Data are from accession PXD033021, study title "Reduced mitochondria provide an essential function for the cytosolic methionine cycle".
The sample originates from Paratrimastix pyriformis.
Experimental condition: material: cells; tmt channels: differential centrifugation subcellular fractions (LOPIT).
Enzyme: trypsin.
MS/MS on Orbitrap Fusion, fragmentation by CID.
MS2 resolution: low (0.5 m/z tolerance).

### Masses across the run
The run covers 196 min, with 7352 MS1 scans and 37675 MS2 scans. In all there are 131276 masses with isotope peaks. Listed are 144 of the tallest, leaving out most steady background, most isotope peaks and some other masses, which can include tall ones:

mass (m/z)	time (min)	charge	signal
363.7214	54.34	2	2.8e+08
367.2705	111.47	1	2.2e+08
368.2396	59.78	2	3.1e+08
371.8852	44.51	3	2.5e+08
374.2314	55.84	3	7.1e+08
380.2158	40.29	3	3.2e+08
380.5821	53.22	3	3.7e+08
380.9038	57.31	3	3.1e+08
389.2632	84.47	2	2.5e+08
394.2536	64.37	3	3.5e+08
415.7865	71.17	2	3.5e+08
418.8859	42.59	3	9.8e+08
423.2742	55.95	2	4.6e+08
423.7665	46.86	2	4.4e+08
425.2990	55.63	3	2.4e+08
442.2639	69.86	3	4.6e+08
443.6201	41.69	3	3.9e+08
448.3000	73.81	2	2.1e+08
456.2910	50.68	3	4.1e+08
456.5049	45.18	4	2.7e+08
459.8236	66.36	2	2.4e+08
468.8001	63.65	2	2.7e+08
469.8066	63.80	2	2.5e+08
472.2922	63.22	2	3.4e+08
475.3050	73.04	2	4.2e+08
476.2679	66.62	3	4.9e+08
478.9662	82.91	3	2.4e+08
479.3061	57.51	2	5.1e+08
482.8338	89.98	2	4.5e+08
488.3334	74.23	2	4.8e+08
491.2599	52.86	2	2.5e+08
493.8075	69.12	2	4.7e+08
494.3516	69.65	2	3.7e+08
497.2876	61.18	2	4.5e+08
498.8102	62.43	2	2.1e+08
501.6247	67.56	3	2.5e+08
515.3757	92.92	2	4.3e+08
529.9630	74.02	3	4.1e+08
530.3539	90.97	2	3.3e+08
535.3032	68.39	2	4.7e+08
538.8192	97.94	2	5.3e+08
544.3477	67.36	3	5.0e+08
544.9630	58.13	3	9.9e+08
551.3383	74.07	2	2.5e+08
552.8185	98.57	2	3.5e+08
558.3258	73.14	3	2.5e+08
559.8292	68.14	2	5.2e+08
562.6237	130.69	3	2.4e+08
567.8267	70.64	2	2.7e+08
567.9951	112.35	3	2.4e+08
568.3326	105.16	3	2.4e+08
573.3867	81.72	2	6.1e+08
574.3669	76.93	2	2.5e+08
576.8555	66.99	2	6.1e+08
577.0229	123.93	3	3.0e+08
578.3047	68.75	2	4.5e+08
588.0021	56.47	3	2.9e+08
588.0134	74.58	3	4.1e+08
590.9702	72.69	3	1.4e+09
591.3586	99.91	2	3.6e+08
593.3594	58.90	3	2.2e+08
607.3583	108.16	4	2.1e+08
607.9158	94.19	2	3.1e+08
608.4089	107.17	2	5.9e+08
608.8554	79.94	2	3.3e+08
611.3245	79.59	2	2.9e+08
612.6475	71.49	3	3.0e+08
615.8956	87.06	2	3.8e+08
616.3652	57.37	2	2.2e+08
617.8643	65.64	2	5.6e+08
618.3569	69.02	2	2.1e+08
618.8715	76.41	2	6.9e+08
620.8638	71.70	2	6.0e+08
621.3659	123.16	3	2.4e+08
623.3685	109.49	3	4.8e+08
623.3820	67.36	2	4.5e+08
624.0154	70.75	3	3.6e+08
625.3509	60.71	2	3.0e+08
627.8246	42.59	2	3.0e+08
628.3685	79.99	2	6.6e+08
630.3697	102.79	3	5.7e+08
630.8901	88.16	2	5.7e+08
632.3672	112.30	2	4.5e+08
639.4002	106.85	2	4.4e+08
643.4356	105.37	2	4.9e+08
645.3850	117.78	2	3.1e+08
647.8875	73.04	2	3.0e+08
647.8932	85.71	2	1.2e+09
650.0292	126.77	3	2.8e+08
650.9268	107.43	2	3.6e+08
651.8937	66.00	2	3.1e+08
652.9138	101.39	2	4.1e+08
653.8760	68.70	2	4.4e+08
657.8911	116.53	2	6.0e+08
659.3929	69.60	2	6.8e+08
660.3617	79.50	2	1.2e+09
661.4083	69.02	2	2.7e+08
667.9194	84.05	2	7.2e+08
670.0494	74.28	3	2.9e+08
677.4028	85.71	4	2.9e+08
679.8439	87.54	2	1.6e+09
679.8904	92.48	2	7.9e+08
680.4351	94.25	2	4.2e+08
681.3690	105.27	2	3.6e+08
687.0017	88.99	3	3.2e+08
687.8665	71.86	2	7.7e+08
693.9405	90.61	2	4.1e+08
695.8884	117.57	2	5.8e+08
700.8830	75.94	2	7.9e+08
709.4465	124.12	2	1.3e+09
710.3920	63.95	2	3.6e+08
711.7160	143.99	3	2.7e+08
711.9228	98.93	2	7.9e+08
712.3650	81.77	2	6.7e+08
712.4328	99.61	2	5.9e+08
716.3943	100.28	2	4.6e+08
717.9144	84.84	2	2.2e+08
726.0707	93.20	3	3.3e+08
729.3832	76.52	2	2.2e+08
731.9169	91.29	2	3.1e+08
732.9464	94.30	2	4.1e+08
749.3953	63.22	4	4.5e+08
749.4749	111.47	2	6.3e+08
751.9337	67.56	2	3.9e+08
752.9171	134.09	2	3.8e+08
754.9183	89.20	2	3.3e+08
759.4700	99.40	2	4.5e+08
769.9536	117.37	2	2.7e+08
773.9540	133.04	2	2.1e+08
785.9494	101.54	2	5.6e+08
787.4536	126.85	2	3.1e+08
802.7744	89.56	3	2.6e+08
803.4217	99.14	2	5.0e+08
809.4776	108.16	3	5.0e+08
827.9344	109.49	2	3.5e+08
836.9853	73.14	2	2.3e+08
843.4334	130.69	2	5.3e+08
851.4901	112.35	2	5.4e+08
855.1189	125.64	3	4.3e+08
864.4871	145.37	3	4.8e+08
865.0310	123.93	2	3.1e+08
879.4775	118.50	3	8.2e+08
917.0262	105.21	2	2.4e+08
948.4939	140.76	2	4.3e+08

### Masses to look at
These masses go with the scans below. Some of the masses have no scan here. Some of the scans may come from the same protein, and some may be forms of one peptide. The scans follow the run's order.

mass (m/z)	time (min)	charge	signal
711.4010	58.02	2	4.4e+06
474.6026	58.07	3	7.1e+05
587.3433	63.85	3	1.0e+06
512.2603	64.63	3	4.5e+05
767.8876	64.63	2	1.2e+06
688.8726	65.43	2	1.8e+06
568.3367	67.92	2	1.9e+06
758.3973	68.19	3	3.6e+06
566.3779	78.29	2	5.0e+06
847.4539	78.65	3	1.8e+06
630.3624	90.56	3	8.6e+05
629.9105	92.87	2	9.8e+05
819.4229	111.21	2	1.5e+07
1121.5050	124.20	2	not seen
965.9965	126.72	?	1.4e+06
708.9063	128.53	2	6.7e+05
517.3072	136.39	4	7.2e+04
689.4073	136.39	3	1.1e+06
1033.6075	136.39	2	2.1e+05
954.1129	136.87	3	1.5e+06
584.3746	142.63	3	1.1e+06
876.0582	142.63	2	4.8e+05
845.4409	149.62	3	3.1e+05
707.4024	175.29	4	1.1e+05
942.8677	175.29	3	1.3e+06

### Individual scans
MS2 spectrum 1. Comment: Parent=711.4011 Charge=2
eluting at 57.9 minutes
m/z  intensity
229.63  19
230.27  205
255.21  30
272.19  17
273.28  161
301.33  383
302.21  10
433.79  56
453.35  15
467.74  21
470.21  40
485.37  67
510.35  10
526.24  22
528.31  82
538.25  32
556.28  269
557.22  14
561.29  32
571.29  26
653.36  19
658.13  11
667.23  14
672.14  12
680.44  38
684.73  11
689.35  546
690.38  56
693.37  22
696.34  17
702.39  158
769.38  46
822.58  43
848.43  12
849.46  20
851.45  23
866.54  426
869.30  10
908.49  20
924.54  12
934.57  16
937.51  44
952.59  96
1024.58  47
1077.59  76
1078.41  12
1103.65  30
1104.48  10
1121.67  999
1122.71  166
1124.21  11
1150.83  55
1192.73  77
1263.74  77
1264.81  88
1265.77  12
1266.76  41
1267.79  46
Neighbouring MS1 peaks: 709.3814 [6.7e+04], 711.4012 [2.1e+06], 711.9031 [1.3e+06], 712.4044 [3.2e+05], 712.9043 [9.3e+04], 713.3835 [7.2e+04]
Possible sequences:
  [TMT6plex]-APSAPPTTPTPR	99%
Protein: Translation initiation factor 4E (PAPYR_155, A0ABQ8UZE5)
Fragment annotation:
  255.21 y2-17
  272.19 y2
  273.28 a1
  301.33 b1
  433.79 y8^2
  470.21 y4
  485.37 b3
  528.31 a4
  538.25 b4-18
  556.28 b4
  557.22 b4 iso1
  561.29 y11^2
  571.29 y5
  702.39 prec-18^2
  769.38 y7
  849.46 y8-17
  851.45 b7
  866.54 y8
  934.57 b8-18
  937.51 y9
  952.59 b8
  1024.58 y10
  1103.65 y11-18
  1104.48 y11-18 iso1
  1121.67 y11
  1122.71 y11 iso1
  1150.83 b10

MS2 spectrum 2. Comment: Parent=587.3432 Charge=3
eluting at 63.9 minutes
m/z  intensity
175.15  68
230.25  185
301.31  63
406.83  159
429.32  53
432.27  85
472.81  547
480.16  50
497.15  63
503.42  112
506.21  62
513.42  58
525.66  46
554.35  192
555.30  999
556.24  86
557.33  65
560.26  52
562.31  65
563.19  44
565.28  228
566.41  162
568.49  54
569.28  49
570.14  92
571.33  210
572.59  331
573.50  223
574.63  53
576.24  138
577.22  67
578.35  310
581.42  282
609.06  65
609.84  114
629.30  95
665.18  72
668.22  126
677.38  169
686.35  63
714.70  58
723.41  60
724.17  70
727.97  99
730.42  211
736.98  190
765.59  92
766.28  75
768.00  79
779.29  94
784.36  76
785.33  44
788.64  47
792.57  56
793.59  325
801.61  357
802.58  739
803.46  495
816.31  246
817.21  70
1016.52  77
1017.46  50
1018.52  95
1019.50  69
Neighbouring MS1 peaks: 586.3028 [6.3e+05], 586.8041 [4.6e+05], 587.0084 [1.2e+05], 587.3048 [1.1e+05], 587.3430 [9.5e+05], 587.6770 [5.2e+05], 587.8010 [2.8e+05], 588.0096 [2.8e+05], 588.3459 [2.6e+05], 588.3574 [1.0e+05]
Possible sequences:
  [TMT6plex]-AMASPEK[TMT6plex]PTTIR	80%
Protein: Non-specific serine/threonine protein kinase (PAPYR_10466, A0ABQ8UD23), if the peptide is right
Fragment annotation:
  175.15 y1
  301.31 b1
  432.27 b2
  472.81 y6^2
  503.42 b3
  578.35 b7-18^2
  581.42 prec-18^3
  629.30 y9^2
  665.18 y10^2
  677.38 b9-18^2
  686.35 b9^2
  727.97 b10-18^2
  730.42 y11^2
  736.98 b10^2
  793.59 b11^2
  816.31 b6
  817.21 b6 iso1

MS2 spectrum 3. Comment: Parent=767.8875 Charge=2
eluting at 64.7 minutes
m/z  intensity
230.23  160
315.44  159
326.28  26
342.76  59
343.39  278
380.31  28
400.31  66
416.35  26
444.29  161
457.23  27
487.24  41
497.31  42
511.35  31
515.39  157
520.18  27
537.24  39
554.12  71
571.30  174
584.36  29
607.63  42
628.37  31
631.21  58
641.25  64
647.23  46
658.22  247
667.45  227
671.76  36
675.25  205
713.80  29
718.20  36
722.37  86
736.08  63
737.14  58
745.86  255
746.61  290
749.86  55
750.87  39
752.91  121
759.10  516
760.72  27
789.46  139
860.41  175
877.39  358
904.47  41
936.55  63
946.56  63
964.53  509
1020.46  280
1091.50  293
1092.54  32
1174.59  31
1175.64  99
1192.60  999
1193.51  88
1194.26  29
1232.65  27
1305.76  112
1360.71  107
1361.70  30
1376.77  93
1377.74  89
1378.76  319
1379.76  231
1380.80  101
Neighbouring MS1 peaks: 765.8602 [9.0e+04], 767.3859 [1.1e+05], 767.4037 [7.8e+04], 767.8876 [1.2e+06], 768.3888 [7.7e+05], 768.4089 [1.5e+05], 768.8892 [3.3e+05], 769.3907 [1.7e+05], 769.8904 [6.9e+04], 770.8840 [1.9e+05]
Possible sequences:
  [TMT6plex]-ITAC[Carbamidomethyl]AMSPNGQR	99%
Protein: 66 kDa stress protein (PAPYR_7078, A0ABQ8UDW7)
Fragment annotation:
  343.39 b1
  416.35 a2
  444.29 b2
  457.23 y4-17
  487.24 a3
  497.31 b3-18
  515.39 b3
  537.24 y10-18^2
  571.30 y5
  641.25 y6-17
  658.22 y6
  675.25 b4
  746.61 b5
  759.10 prec-18^2
  789.46 y7
  860.41 y8
  877.39 b6
  936.55 a7
  946.56 b7-18
  964.53 b7
  1020.46 y9
  1091.50 y10
  1092.54 y10 iso1
  1174.59 y11-18
  1175.64 b9
  1192.60 y11
  1193.51 y11 iso1
  1232.65 b10
  1360.71 b11
  1361.70 b11 iso1

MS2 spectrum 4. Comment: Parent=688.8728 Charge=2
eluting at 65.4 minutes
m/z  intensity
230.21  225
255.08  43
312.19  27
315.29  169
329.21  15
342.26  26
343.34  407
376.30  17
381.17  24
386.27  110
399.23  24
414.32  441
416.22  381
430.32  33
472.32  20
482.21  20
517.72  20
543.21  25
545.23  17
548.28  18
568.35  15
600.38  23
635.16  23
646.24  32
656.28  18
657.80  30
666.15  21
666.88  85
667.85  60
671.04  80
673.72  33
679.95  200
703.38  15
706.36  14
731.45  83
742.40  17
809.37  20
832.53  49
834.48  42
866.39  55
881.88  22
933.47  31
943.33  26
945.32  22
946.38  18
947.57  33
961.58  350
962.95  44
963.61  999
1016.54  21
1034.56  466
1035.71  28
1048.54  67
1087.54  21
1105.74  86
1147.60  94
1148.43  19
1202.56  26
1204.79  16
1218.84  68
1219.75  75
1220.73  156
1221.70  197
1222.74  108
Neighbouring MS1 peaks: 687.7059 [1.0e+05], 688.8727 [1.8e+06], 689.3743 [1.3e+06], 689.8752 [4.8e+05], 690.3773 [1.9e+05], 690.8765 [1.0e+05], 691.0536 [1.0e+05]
Possible sequences:
  [TMT6plex]-LAPGYTESGPR	99%
Protein: Tubulin tyrosine ligase-related (PAPYR_2373, A0ABQ8UQ86)
Fragment annotation:
  312.19 y3-17
  315.29 a1
  329.21 y3
  343.34 b1
  386.27 a2
  399.23 y4-17
  414.32 b2
  416.22 y4
  646.24 y6
  679.95 prec-18^2
  731.45 b5
  809.37 y7
  832.53 b6
  866.39 y8
  961.58 b7
  963.61 y9
  1016.54 y10-18
  1034.56 y10
  1035.71 y10 iso1
  1048.54 b8
  1087.54 b9-18
  1105.74 b9
  1202.56 b10

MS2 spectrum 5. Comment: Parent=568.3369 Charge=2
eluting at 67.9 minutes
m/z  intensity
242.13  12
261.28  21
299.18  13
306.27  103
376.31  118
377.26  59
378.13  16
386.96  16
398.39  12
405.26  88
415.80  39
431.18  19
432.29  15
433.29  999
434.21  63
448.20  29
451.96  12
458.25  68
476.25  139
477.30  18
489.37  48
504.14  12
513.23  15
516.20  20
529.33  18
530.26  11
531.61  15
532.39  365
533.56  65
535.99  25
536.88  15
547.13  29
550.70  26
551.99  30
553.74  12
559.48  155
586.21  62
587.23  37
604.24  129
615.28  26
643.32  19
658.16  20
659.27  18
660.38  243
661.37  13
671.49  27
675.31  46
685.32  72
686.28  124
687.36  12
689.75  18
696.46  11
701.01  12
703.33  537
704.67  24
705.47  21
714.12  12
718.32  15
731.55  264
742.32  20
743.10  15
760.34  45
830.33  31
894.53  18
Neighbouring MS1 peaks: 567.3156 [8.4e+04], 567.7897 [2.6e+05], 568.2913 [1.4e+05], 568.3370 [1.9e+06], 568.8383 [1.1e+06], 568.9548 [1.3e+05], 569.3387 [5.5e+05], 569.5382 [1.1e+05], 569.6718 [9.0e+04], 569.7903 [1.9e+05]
Possible sequences:
  TGFVAQVGK[TMT6plex]	99%
Protein: Eukaryotic translation initiation factor 2 subunit beta (PAPYR_1563, A0ABQ8URW9)
Fragment annotation:
  306.27 b3
  376.31 y1
  405.26 b4
  415.80 y6^2
  433.29 y2
  434.21 y2 iso1
  448.20 a5
  458.25 b5-18
  476.25 b5
  477.30 b5 iso1
  489.37 y7^2
  532.39 y3
  533.56 y3 iso1
  559.48 prec-18^2
  586.21 b6-18
  604.24 b6
  660.38 y4
  661.37 y4 iso1
  685.32 b7-18
  686.28 b7-17
  687.36 b7-17 iso1
  703.33 b7
  731.55 y5
  760.34 b8

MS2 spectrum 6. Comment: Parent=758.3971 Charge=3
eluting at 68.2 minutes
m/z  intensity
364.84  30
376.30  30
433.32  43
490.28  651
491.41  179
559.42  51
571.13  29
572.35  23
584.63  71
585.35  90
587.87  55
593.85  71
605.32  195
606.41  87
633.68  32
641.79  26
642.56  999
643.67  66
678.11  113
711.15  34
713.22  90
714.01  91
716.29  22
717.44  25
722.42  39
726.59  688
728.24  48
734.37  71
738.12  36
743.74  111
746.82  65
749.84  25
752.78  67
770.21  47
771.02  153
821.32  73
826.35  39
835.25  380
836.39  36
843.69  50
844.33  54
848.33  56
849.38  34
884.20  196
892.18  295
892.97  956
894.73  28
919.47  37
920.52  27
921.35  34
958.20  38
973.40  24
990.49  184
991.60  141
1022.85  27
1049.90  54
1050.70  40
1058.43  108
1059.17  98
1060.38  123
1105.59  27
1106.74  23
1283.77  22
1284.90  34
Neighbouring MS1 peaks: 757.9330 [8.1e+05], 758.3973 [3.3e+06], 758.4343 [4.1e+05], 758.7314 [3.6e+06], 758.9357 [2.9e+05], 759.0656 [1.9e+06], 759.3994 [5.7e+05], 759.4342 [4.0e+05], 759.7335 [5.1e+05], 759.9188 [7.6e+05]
Possible sequences:
  [TMT6plex]-ENVRPTLEDAANEN[Deamidated]GGK[TMT6plex]	95%
Protein: Translation initiation factor 4E (PAPYR_155, A0ABQ8UZE5)
Fragment annotation:
  376.30 y1
  433.32 y2
  490.28 y3
  491.41 y3 iso1
  605.32 y4
  606.41 y4 iso1
  642.56 b9^2
  678.11 b10^2
  713.22 b11^2
  734.37 y5
  835.25 b13^2
  848.33 y6
  849.38 y6 iso1
  892.18 y15-18^2 or b14^2
  919.47 y7
  920.52 y7 iso1
  958.20 y16^2
  990.49 y8
  991.60 y8 iso1
  1105.59 y9
  1106.74 y9 iso1
  1283.77 b9

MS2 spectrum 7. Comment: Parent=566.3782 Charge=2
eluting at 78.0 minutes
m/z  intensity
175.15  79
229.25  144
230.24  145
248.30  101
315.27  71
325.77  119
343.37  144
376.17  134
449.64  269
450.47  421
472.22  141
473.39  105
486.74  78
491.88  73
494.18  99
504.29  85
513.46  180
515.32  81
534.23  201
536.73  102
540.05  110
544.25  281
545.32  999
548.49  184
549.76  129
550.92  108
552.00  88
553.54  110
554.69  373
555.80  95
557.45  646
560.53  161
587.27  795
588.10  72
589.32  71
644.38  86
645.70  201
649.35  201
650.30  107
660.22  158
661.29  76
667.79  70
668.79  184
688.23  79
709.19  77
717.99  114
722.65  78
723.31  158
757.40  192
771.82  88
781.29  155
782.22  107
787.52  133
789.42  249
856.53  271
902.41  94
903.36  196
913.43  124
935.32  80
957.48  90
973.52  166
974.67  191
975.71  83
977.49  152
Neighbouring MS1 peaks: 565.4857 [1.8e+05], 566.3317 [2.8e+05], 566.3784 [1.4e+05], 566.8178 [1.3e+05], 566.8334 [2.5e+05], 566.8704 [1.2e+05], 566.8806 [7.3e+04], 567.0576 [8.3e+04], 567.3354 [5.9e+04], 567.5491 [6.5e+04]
Possible sequences: no reliable match

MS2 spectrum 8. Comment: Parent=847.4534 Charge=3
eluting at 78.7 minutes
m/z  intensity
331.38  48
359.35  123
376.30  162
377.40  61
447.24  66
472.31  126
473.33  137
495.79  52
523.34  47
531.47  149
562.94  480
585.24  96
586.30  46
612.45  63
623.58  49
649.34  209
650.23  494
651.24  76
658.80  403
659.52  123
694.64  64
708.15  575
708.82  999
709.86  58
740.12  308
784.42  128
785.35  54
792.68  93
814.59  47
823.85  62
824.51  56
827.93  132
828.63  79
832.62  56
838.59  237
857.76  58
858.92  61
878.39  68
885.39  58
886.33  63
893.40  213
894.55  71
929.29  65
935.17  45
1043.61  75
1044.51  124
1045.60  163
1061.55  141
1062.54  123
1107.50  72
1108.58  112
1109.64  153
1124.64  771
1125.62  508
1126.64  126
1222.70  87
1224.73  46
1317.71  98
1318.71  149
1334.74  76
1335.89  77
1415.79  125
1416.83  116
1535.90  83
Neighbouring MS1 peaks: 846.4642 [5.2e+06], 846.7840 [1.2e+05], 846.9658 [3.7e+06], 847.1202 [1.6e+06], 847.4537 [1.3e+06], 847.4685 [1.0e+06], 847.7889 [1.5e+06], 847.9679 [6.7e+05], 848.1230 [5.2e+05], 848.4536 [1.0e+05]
Possible sequences:
  [TMT6plex]-HSAPAEAPAPSAVPAATPEALAQR picked at isotope +1	90%
Protein: Translation initiation factor 4E (PAPYR_155, A0ABQ8UZE5)
Fragment annotation:
  447.24 b7^2
  495.79 b8^2
  531.47 b9^2
  562.94 y11^2
  612.45 y12^2
  658.80 b12^2
  708.82 b13^2
  740.12 y15^2
  784.42 y7
  785.35 y7 iso1
  792.68 b15^2
  823.85 y17^2
  827.93 b16^2
  878.39 b17^2
  885.39 y8
  893.40 b7
  894.55 b7 iso1
  1044.51 b9-17
  1061.55 b9
  1107.50 y11-17
  1124.64 y11
  1125.62 y11 iso1
  1415.79 b13
  1416.83 b13 iso1

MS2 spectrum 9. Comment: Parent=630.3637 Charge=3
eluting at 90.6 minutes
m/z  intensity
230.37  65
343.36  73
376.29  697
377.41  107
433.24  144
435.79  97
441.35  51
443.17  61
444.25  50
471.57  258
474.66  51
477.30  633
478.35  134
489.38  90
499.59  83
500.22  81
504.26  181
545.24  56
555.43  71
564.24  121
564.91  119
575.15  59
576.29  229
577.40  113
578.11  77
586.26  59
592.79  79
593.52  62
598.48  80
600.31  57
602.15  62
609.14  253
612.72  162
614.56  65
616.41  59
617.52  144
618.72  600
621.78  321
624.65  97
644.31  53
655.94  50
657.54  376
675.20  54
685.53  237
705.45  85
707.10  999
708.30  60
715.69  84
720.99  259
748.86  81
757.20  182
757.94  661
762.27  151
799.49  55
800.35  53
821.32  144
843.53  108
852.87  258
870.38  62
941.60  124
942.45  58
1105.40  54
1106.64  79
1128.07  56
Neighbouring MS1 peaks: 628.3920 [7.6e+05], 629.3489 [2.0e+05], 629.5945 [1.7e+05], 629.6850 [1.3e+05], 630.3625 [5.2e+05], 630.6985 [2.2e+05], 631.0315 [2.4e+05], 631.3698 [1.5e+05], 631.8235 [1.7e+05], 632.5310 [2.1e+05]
Possible sequences:
  [TMT6plex]-ISVGGGVAAGEGEVTK[TMT6plex]	99%
Protein: Non-specific serine/threonine protein kinase (PAPYR_10466, A0ABQ8UD23)
Fragment annotation:
  343.36 b1
  376.29 y1
  377.41 y1 iso1
  435.79 b8^2
  471.57 b9^2
  477.30 y2
  478.35 y2 iso1
  500.22 b10^2
  555.43 b11-18^2
  564.24 b11^2
  576.29 y3
  577.40 y3 iso1
  592.79 b12^2
  624.65 prec-18^3
  657.54 b13^2
  705.45 y4
  707.10 b14^2
  757.20 b15^2
  762.27 y5
  799.49 b7
  870.38 b8
  941.60 b9
  942.45 b9 iso1

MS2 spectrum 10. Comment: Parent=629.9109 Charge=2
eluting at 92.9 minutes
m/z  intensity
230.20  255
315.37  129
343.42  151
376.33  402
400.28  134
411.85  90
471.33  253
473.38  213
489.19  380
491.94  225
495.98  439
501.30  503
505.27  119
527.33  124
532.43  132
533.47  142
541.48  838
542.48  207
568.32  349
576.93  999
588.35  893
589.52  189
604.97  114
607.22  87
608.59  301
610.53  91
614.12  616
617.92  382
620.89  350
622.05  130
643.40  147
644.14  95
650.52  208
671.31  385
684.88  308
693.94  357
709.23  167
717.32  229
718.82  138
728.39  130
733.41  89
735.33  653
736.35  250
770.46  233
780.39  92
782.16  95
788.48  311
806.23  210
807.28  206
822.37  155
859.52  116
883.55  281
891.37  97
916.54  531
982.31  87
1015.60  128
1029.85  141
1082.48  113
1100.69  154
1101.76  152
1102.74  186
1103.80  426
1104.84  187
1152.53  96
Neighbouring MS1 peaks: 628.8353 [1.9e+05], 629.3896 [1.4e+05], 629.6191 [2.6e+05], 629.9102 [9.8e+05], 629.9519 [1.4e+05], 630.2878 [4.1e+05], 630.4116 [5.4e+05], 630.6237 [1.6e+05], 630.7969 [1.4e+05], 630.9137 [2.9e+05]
Possible sequences:
  [TMT6plex]-LGAAEVLK[TMT6plex]	99%
Protein: Non-specific serine/threonine protein kinase (PAPYR_10466, A0ABQ8UD23)
Fragment annotation:
  376.33 y1
  400.28 b2
  471.33 b3
  489.19 y2
  588.35 y3
  589.52 y3 iso1
  620.89 prec-18^2
  643.40 a5
  671.31 b5
  717.32 y4
  770.46 b6
  788.48 y5
  859.52 y6
  883.55 b7
  916.54 y7

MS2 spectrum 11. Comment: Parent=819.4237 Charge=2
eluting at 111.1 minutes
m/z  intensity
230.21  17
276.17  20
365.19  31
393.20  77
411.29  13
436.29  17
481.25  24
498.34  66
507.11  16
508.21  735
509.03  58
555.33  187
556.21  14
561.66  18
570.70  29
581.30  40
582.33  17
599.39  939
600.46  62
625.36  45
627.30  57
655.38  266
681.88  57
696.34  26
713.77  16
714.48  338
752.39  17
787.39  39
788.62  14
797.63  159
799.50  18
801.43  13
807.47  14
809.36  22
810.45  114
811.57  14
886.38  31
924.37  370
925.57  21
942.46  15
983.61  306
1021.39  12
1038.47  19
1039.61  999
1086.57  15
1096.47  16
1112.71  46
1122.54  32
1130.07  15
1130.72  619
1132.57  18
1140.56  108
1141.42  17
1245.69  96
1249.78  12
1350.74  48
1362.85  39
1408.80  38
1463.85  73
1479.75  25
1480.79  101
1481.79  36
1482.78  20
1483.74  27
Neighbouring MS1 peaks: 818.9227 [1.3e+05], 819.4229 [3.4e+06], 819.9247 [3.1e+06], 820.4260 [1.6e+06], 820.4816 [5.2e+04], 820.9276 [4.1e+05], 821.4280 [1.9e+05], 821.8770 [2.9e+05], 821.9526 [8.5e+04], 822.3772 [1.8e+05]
Possible sequences:
  [TMT6plex]-DYFPGVTDPELR	30%
  [TMT6plex]-YDFPGVTDPELR	10%
These differ by one swap of neighbours.
Protein: Tubulin tyrosine ligase-related (PAPYR_2373, A0ABQ8UQ86), if the peptide is right
Fragment annotation for the leading candidate:
  508.21 b2
  509.03 b2 iso1
  627.30 a3
  655.38 b3
  809.36 b5
  810.45 prec-18^2
  983.61 y9
  1112.71 y10-18
  1130.72 y10
  1350.74 b10
  1463.85 b11

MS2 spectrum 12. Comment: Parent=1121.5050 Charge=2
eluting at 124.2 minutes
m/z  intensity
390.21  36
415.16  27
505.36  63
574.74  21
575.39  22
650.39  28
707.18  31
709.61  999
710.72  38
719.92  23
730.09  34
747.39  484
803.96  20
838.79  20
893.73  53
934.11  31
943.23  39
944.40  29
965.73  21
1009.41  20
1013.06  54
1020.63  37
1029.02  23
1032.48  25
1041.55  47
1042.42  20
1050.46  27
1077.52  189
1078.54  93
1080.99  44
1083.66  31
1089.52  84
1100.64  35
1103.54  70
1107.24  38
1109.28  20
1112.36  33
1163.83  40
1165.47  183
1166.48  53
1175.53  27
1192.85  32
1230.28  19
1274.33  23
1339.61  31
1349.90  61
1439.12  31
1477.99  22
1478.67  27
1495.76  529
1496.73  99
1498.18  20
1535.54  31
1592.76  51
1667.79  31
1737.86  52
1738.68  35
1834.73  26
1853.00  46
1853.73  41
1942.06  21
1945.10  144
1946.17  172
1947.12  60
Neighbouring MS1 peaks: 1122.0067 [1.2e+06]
Possible sequences:
  [TMT6plex]-NAC[Carbamidomethyl]GN[Deamidated]GVFDLAWSDDSQR	99%
Protein: 66 kDa stress protein (PAPYR_7078, A0ABQ8UDW7)
Fragment annotation:
  390.21 y3
  415.16 b2
  505.36 y4
  575.39 b3
  707.18 y6
  719.92 y12^2
  747.39 b5
  1032.48 b8-18
  1050.46 b8
  1077.52 y9
  1078.54 y9 iso1
  1165.47 b9
  1166.48 b9 iso1
  1175.53 y10-17
  1339.61 y11
  1349.90 b11
  1478.67 y13-17
  1495.76 y13
  1496.73 y13 iso1
  1592.76 y14-18
  1667.79 y15
  1737.86 b14
  1738.68 b14 iso1
  1834.73 b15-18
  1853.00 b15

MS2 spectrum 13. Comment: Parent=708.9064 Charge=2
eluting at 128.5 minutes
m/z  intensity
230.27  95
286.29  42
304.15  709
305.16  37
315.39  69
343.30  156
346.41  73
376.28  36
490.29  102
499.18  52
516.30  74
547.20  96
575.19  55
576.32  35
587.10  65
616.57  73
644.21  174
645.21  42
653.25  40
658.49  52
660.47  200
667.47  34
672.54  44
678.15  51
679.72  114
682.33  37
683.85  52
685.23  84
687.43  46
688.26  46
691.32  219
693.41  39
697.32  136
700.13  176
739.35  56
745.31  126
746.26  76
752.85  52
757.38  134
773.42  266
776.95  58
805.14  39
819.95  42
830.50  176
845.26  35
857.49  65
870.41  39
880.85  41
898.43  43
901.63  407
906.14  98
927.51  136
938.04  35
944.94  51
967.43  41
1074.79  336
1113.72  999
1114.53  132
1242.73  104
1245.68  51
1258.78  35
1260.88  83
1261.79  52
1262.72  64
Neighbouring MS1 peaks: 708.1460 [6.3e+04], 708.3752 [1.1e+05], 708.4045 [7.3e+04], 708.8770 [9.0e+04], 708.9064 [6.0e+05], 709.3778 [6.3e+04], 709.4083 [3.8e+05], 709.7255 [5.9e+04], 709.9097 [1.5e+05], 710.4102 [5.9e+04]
Possible sequences:
  [TMT6plex]-IFGLLGAPDER	99%
Protein: Cyclin-dependent kinase G-2 (PAPYR_669, A0ABQ8UW29)
Fragment annotation:
  304.15 y2
  315.39 a1
  343.30 b1
  490.29 b2
  499.18 y4-17
  516.30 y4
  547.20 b3
  644.21 y6
  645.21 y6 iso1
  660.47 b4
  700.13 prec-18^2
  739.35 y7-18
  757.38 y7
  773.42 b5
  830.50 b6
  870.41 y8
  901.63 b7
  927.51 y9
  1074.79 y10
  1113.72 b9
  1114.53 b9 iso1
  1242.73 b10

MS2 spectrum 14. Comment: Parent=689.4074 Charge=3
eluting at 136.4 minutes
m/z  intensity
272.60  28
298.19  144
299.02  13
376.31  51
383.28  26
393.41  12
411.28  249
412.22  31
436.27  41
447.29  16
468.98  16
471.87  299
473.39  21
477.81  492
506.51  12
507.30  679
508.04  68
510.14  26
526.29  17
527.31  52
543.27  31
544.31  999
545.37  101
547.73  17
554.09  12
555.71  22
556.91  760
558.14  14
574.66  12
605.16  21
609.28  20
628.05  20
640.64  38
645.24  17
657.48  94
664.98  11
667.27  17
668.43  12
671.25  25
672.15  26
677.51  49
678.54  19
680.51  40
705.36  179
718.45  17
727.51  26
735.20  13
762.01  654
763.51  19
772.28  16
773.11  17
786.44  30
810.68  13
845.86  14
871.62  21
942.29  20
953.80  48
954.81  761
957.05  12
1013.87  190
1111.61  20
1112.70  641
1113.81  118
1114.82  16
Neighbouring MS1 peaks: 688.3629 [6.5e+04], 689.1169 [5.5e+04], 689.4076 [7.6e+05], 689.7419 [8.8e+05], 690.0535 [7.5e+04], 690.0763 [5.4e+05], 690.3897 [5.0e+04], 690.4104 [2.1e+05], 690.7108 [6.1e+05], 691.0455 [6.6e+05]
Possible sequences:
  [TMT6plex]-LWDGAVAAVPAELPAK[TMT6plex]	99%
Protein: Non-specific serine/threonine protein kinase (PAPYR_10466, A0ABQ8UD23)
Fragment annotation:
  376.31 y1
  471.87 b7^2
  477.81 y7^2
  507.30 b8^2
  544.31 y3
  545.37 y3 iso1
  556.91 b9^2
  657.48 y4
  705.36 b12^2
  762.01 b13^2
  786.44 y5
  871.62 b6
  954.81 y7
  1013.87 b8
  1112.70 b9
  1113.81 b9 iso1

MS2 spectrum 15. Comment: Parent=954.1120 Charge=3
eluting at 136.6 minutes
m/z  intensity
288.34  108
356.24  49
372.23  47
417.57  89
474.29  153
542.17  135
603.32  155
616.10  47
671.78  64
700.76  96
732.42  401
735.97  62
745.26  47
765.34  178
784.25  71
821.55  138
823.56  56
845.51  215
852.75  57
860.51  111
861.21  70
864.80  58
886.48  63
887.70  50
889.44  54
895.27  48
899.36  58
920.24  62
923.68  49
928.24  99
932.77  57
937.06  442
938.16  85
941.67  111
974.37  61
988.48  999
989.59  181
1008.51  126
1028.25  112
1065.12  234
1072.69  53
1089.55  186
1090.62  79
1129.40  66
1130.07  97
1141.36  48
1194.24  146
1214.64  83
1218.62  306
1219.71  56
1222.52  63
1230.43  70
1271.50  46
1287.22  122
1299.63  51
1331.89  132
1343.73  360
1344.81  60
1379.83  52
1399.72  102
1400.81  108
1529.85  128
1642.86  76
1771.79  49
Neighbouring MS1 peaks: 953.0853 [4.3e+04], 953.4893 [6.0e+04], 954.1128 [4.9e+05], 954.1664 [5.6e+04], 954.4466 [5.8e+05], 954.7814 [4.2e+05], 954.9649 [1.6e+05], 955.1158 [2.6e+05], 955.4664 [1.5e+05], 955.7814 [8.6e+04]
Possible sequences:
  [TMT6plex]-LESWDQPEEGEIEDELEEGEIR	99%
Protein: Translation initiation factor 4E (PAPYR_155, A0ABQ8UZE5)
Fragment annotation:
  288.34 y2
  474.29 y4
  603.32 y5
  732.42 y6
  765.34 b11^2
  845.51 y7
  860.51 b5
  886.48 b13^2
  937.06 y16^2
  988.48 b6
  989.59 b6 iso1
  1008.51 b15^2
  1065.12 b16^2
  1089.55 y9
  1090.62 y9 iso1
  1194.24 b18^2
  1214.64 b8
  1218.62 y10
  1219.71 y10 iso1
  1222.52 b19^2
  1287.22 b20^2
  1331.89 y11
  1343.73 b9 or b21^2
  1400.81 b10
  1529.85 b11
  1642.86 b12
  1771.79 b13

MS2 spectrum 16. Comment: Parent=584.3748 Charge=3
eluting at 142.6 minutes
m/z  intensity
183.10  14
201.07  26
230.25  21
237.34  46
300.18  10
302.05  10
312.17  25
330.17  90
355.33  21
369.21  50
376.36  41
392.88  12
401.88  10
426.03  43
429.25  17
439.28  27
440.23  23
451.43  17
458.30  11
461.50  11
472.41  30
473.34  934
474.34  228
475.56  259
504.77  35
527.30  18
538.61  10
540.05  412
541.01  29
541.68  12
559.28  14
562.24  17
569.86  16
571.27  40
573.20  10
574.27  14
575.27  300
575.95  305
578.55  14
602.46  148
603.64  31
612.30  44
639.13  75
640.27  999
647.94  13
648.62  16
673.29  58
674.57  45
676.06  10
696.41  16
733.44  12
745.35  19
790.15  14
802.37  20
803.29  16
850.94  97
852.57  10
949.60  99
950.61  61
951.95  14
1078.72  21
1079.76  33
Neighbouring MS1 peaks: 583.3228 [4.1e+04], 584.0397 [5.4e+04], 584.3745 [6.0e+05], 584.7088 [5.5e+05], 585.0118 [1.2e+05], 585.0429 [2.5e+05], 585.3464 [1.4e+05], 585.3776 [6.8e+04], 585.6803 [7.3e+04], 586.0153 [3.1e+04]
Possible sequences:
  [TMT6plex]-LLALPLVEAEPK[TMT6plex]	99%
Protein: Non-specific serine/threonine protein kinase (PAPYR_10466, A0ABQ8UD23)
Fragment annotation:
  237.34 y2^2
  376.36 y1
  426.03 b6^2
  473.34 y2
  474.34 y2 iso1
  475.56 b7^2
  540.05 b8^2
  575.27 b9^2
  602.46 y3
  603.64 y3 iso1
  640.27 b10^2 or b4
  673.29 y4
  802.37 y5
  949.60 b7
  950.61 b7 iso1
  1078.72 b8

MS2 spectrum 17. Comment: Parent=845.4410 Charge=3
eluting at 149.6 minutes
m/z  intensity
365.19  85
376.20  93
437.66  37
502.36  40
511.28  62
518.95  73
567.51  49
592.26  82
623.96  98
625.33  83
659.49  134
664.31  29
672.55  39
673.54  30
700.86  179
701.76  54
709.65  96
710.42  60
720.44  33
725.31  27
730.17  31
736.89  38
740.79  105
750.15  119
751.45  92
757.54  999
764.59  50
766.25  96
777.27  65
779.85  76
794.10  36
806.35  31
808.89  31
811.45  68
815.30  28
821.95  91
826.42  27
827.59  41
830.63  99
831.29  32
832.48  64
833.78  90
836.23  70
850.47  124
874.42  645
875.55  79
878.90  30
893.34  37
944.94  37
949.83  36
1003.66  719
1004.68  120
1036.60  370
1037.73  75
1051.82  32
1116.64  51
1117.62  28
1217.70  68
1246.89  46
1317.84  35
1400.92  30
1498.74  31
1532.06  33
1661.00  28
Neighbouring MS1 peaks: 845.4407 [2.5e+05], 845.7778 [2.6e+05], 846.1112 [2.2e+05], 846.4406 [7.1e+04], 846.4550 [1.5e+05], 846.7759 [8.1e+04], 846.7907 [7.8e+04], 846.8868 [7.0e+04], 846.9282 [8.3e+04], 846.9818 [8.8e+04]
Possible sequences:
  [TMT6plex]-TAYSVVWPIATIEPGQC[Carbamidomethyl]WAR	99%
Protein: Tubulin tyrosine ligase-related (PAPYR_2373, A0ABQ8UQ86)
Fragment annotation:
  376.20 b5^2
  502.36 y8^2
  592.26 y4
  623.96 b9^2
  659.49 b10^2
  700.86 b11-18^2 or y12^2
  709.65 b11^2
  720.44 y5
  750.15 y13^2
  751.45 b5
  757.54 b12-18^2
  766.25 b12^2
  777.27 y6
  821.95 b13-18^2
  832.48 b6-18
  850.47 b6
  874.42 y7
  875.55 y7 iso1
  1003.66 y8
  1004.68 y8 iso1
  1036.60 b7
  1037.73 b7 iso1
  1116.64 y9
  1117.62 y9 iso1
  1217.70 y10
  1317.84 b10
  1498.74 y13
  1661.00 b13

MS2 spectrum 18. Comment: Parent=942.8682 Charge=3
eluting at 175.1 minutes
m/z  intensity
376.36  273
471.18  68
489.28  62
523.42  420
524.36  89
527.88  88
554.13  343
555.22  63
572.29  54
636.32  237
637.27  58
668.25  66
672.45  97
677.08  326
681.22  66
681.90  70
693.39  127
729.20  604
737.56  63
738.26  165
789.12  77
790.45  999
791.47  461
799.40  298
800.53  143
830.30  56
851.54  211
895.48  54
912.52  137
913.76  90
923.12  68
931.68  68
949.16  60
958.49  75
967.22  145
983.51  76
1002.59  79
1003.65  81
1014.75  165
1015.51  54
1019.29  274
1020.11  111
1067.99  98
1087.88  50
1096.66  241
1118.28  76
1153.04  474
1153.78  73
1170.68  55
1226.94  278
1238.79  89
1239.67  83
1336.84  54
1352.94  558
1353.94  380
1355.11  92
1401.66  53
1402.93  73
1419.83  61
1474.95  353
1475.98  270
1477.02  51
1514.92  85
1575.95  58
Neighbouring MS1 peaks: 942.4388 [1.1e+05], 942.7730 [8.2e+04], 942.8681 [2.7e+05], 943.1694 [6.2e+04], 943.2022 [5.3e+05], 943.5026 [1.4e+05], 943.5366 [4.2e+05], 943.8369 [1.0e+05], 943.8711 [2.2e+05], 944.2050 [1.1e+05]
Possible sequences:
  [TMT6plex]-VFNSIPPFETLPANSAIYLFK[TMT6plex]	90%
Protein: Translation initiation factor 4E (PAPYR_155, A0ABQ8UZE5)
Fragment annotation:
  376.36 y1
  523.42 y2
  524.36 y2 iso1
  572.29 b3-18
  636.32 y3
  637.27 y3 iso1
  672.45 b10-18^2
  677.08 y10^2
  729.20 b11-18^2
  738.26 b11^2
  790.45 b5
  791.47 b5 iso1
  799.40 y4
  800.53 y4 iso1
  895.48 y5-17
  912.52 y5
  949.16 b16-18^2
  983.51 y6
  1014.75 b17^2
  1019.29 y16^2
  1153.04 b19^2
  1238.79 y9-17
  1239.67 y9-17 iso1
  1352.94 y10
  1353.94 y10 iso1
  1474.95 b11
  1475.98 b11 iso1

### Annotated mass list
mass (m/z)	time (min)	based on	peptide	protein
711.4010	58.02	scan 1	[TMT6plex]-APSAPPTTPTPR	Translation initiation factor 4E (A0ABQ8UZE5)
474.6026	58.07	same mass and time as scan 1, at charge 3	[TMT6plex]-APSAPPTTPTPR	Translation initiation factor 4E (A0ABQ8UZE5)
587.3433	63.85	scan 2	[TMT6plex]-AMASPEK[TMT6plex]PTTIR (uncertain)	Non-specific serine/threonine protein kinase (A0ABQ8UD23), if the peptide is right
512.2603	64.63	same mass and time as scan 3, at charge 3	[TMT6plex]-ITAC[Carbamidomethyl]AMSPNGQR	66 kDa stress protein (A0ABQ8UDW7)
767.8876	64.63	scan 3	[TMT6plex]-ITAC[Carbamidomethyl]AMSPNGQR	66 kDa stress protein (A0ABQ8UDW7)
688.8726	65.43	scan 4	[TMT6plex]-LAPGYTESGPR	Tubulin tyrosine ligase-related (A0ABQ8UQ86)
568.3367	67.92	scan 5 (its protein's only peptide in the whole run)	TGFVAQVGK[TMT6plex]	Eukaryotic translation initiation factor 2 subunit beta (A0ABQ8URW9) (rests on one peptide)
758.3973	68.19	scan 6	[TMT6plex]-ENVRPTLEDAANEN[Deamidated]GGK[TMT6plex]	Translation initiation factor 4E (A0ABQ8UZE5)
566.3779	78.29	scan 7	unassigned	-
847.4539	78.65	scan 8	[TMT6plex]-HSAPAEAPAPSAVPAATPEALAQR picked at isotope +1	Translation initiation factor 4E (A0ABQ8UZE5)
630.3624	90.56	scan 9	[TMT6plex]-ISVGGGVAAGEGEVTK[TMT6plex]	Non-specific serine/threonine protein kinase (A0ABQ8UD23)
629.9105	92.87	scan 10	[TMT6plex]-LGAAEVLK[TMT6plex]	Non-specific serine/threonine protein kinase (A0ABQ8UD23)
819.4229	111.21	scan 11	[TMT6plex]-DYFPGVTDPELR (only a guess)	Tubulin tyrosine ligase-related (A0ABQ8UQ86), if the peptide is right
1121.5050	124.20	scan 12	[TMT6plex]-NAC[Carbamidomethyl]GN[Deamidated]GVFDLAWSDDSQR	66 kDa stress protein (A0ABQ8UDW7)
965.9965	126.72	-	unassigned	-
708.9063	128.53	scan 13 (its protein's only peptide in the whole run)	[TMT6plex]-IFGLLGAPDER	Cyclin-dependent kinase G-2 (A0ABQ8UW29) (rests on one peptide)
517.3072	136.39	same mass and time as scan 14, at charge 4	[TMT6plex]-LWDGAVAAVPAELPAK[TMT6plex]	Non-specific serine/threonine protein kinase (A0ABQ8UD23)
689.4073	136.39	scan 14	[TMT6plex]-LWDGAVAAVPAELPAK[TMT6plex]	Non-specific serine/threonine protein kinase (A0ABQ8UD23)
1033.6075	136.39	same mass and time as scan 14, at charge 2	[TMT6plex]-LWDGAVAAVPAELPAK[TMT6plex]	Non-specific serine/threonine protein kinase (A0ABQ8UD23)
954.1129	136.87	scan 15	[TMT6plex]-LESWDQPEEGEIEDELEEGEIR	Translation initiation factor 4E (A0ABQ8UZE5)
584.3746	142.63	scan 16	[TMT6plex]-LLALPLVEAEPK[TMT6plex]	Non-specific serine/threonine protein kinase (A0ABQ8UD23)
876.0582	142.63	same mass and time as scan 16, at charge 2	[TMT6plex]-LLALPLVEAEPK[TMT6plex]	Non-specific serine/threonine protein kinase (A0ABQ8UD23)
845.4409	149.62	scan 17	[TMT6plex]-TAYSVVWPIATIEPGQC[Carbamidomethyl]WAR	Tubulin tyrosine ligase-related (A0ABQ8UQ86)
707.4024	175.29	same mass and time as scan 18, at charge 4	[TMT6plex]-VFNSIPPFETLPANSAIYLFK[TMT6plex]	Translation initiation factor 4E (A0ABQ8UZE5)
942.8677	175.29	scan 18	[TMT6plex]-VFNSIPPFETLPANSAIYLFK[TMT6plex]	Translation initiation factor 4E (A0ABQ8UZE5)

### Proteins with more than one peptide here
- Scans 1, 6, 8, 15 and 18: 5 peptides of Translation initiation factor 4E (PAPYR_155, A0ABQ8UZE5). These scans cover residues 88-125, 495-518, 524-545 and 735-746 of its 875 residues.
- Scans 3 and 12: 2 peptides of 66 kDa stress protein (PAPYR_7078, A0ABQ8UDW7). These scans cover residues 99-116 and 518-529 of its 651 residues.
- Scans 4 and 17: 2 peptides of Tubulin tyrosine ligase-related (PAPYR_2373, A0ABQ8UQ86). These scans cover residues 489-508 and 860-870 of its 1176 residues. Scan 11 may belong here too.
- Scans 9, 10, 14 and 16: 4 peptides of Non-specific serine/threonine protein kinase (PAPYR_10466, A0ABQ8UD23). These scans cover residues 438-445, 877-888, 1334-1349 and 1937-1952 of its 2366 residues. Scan 2 may belong here too.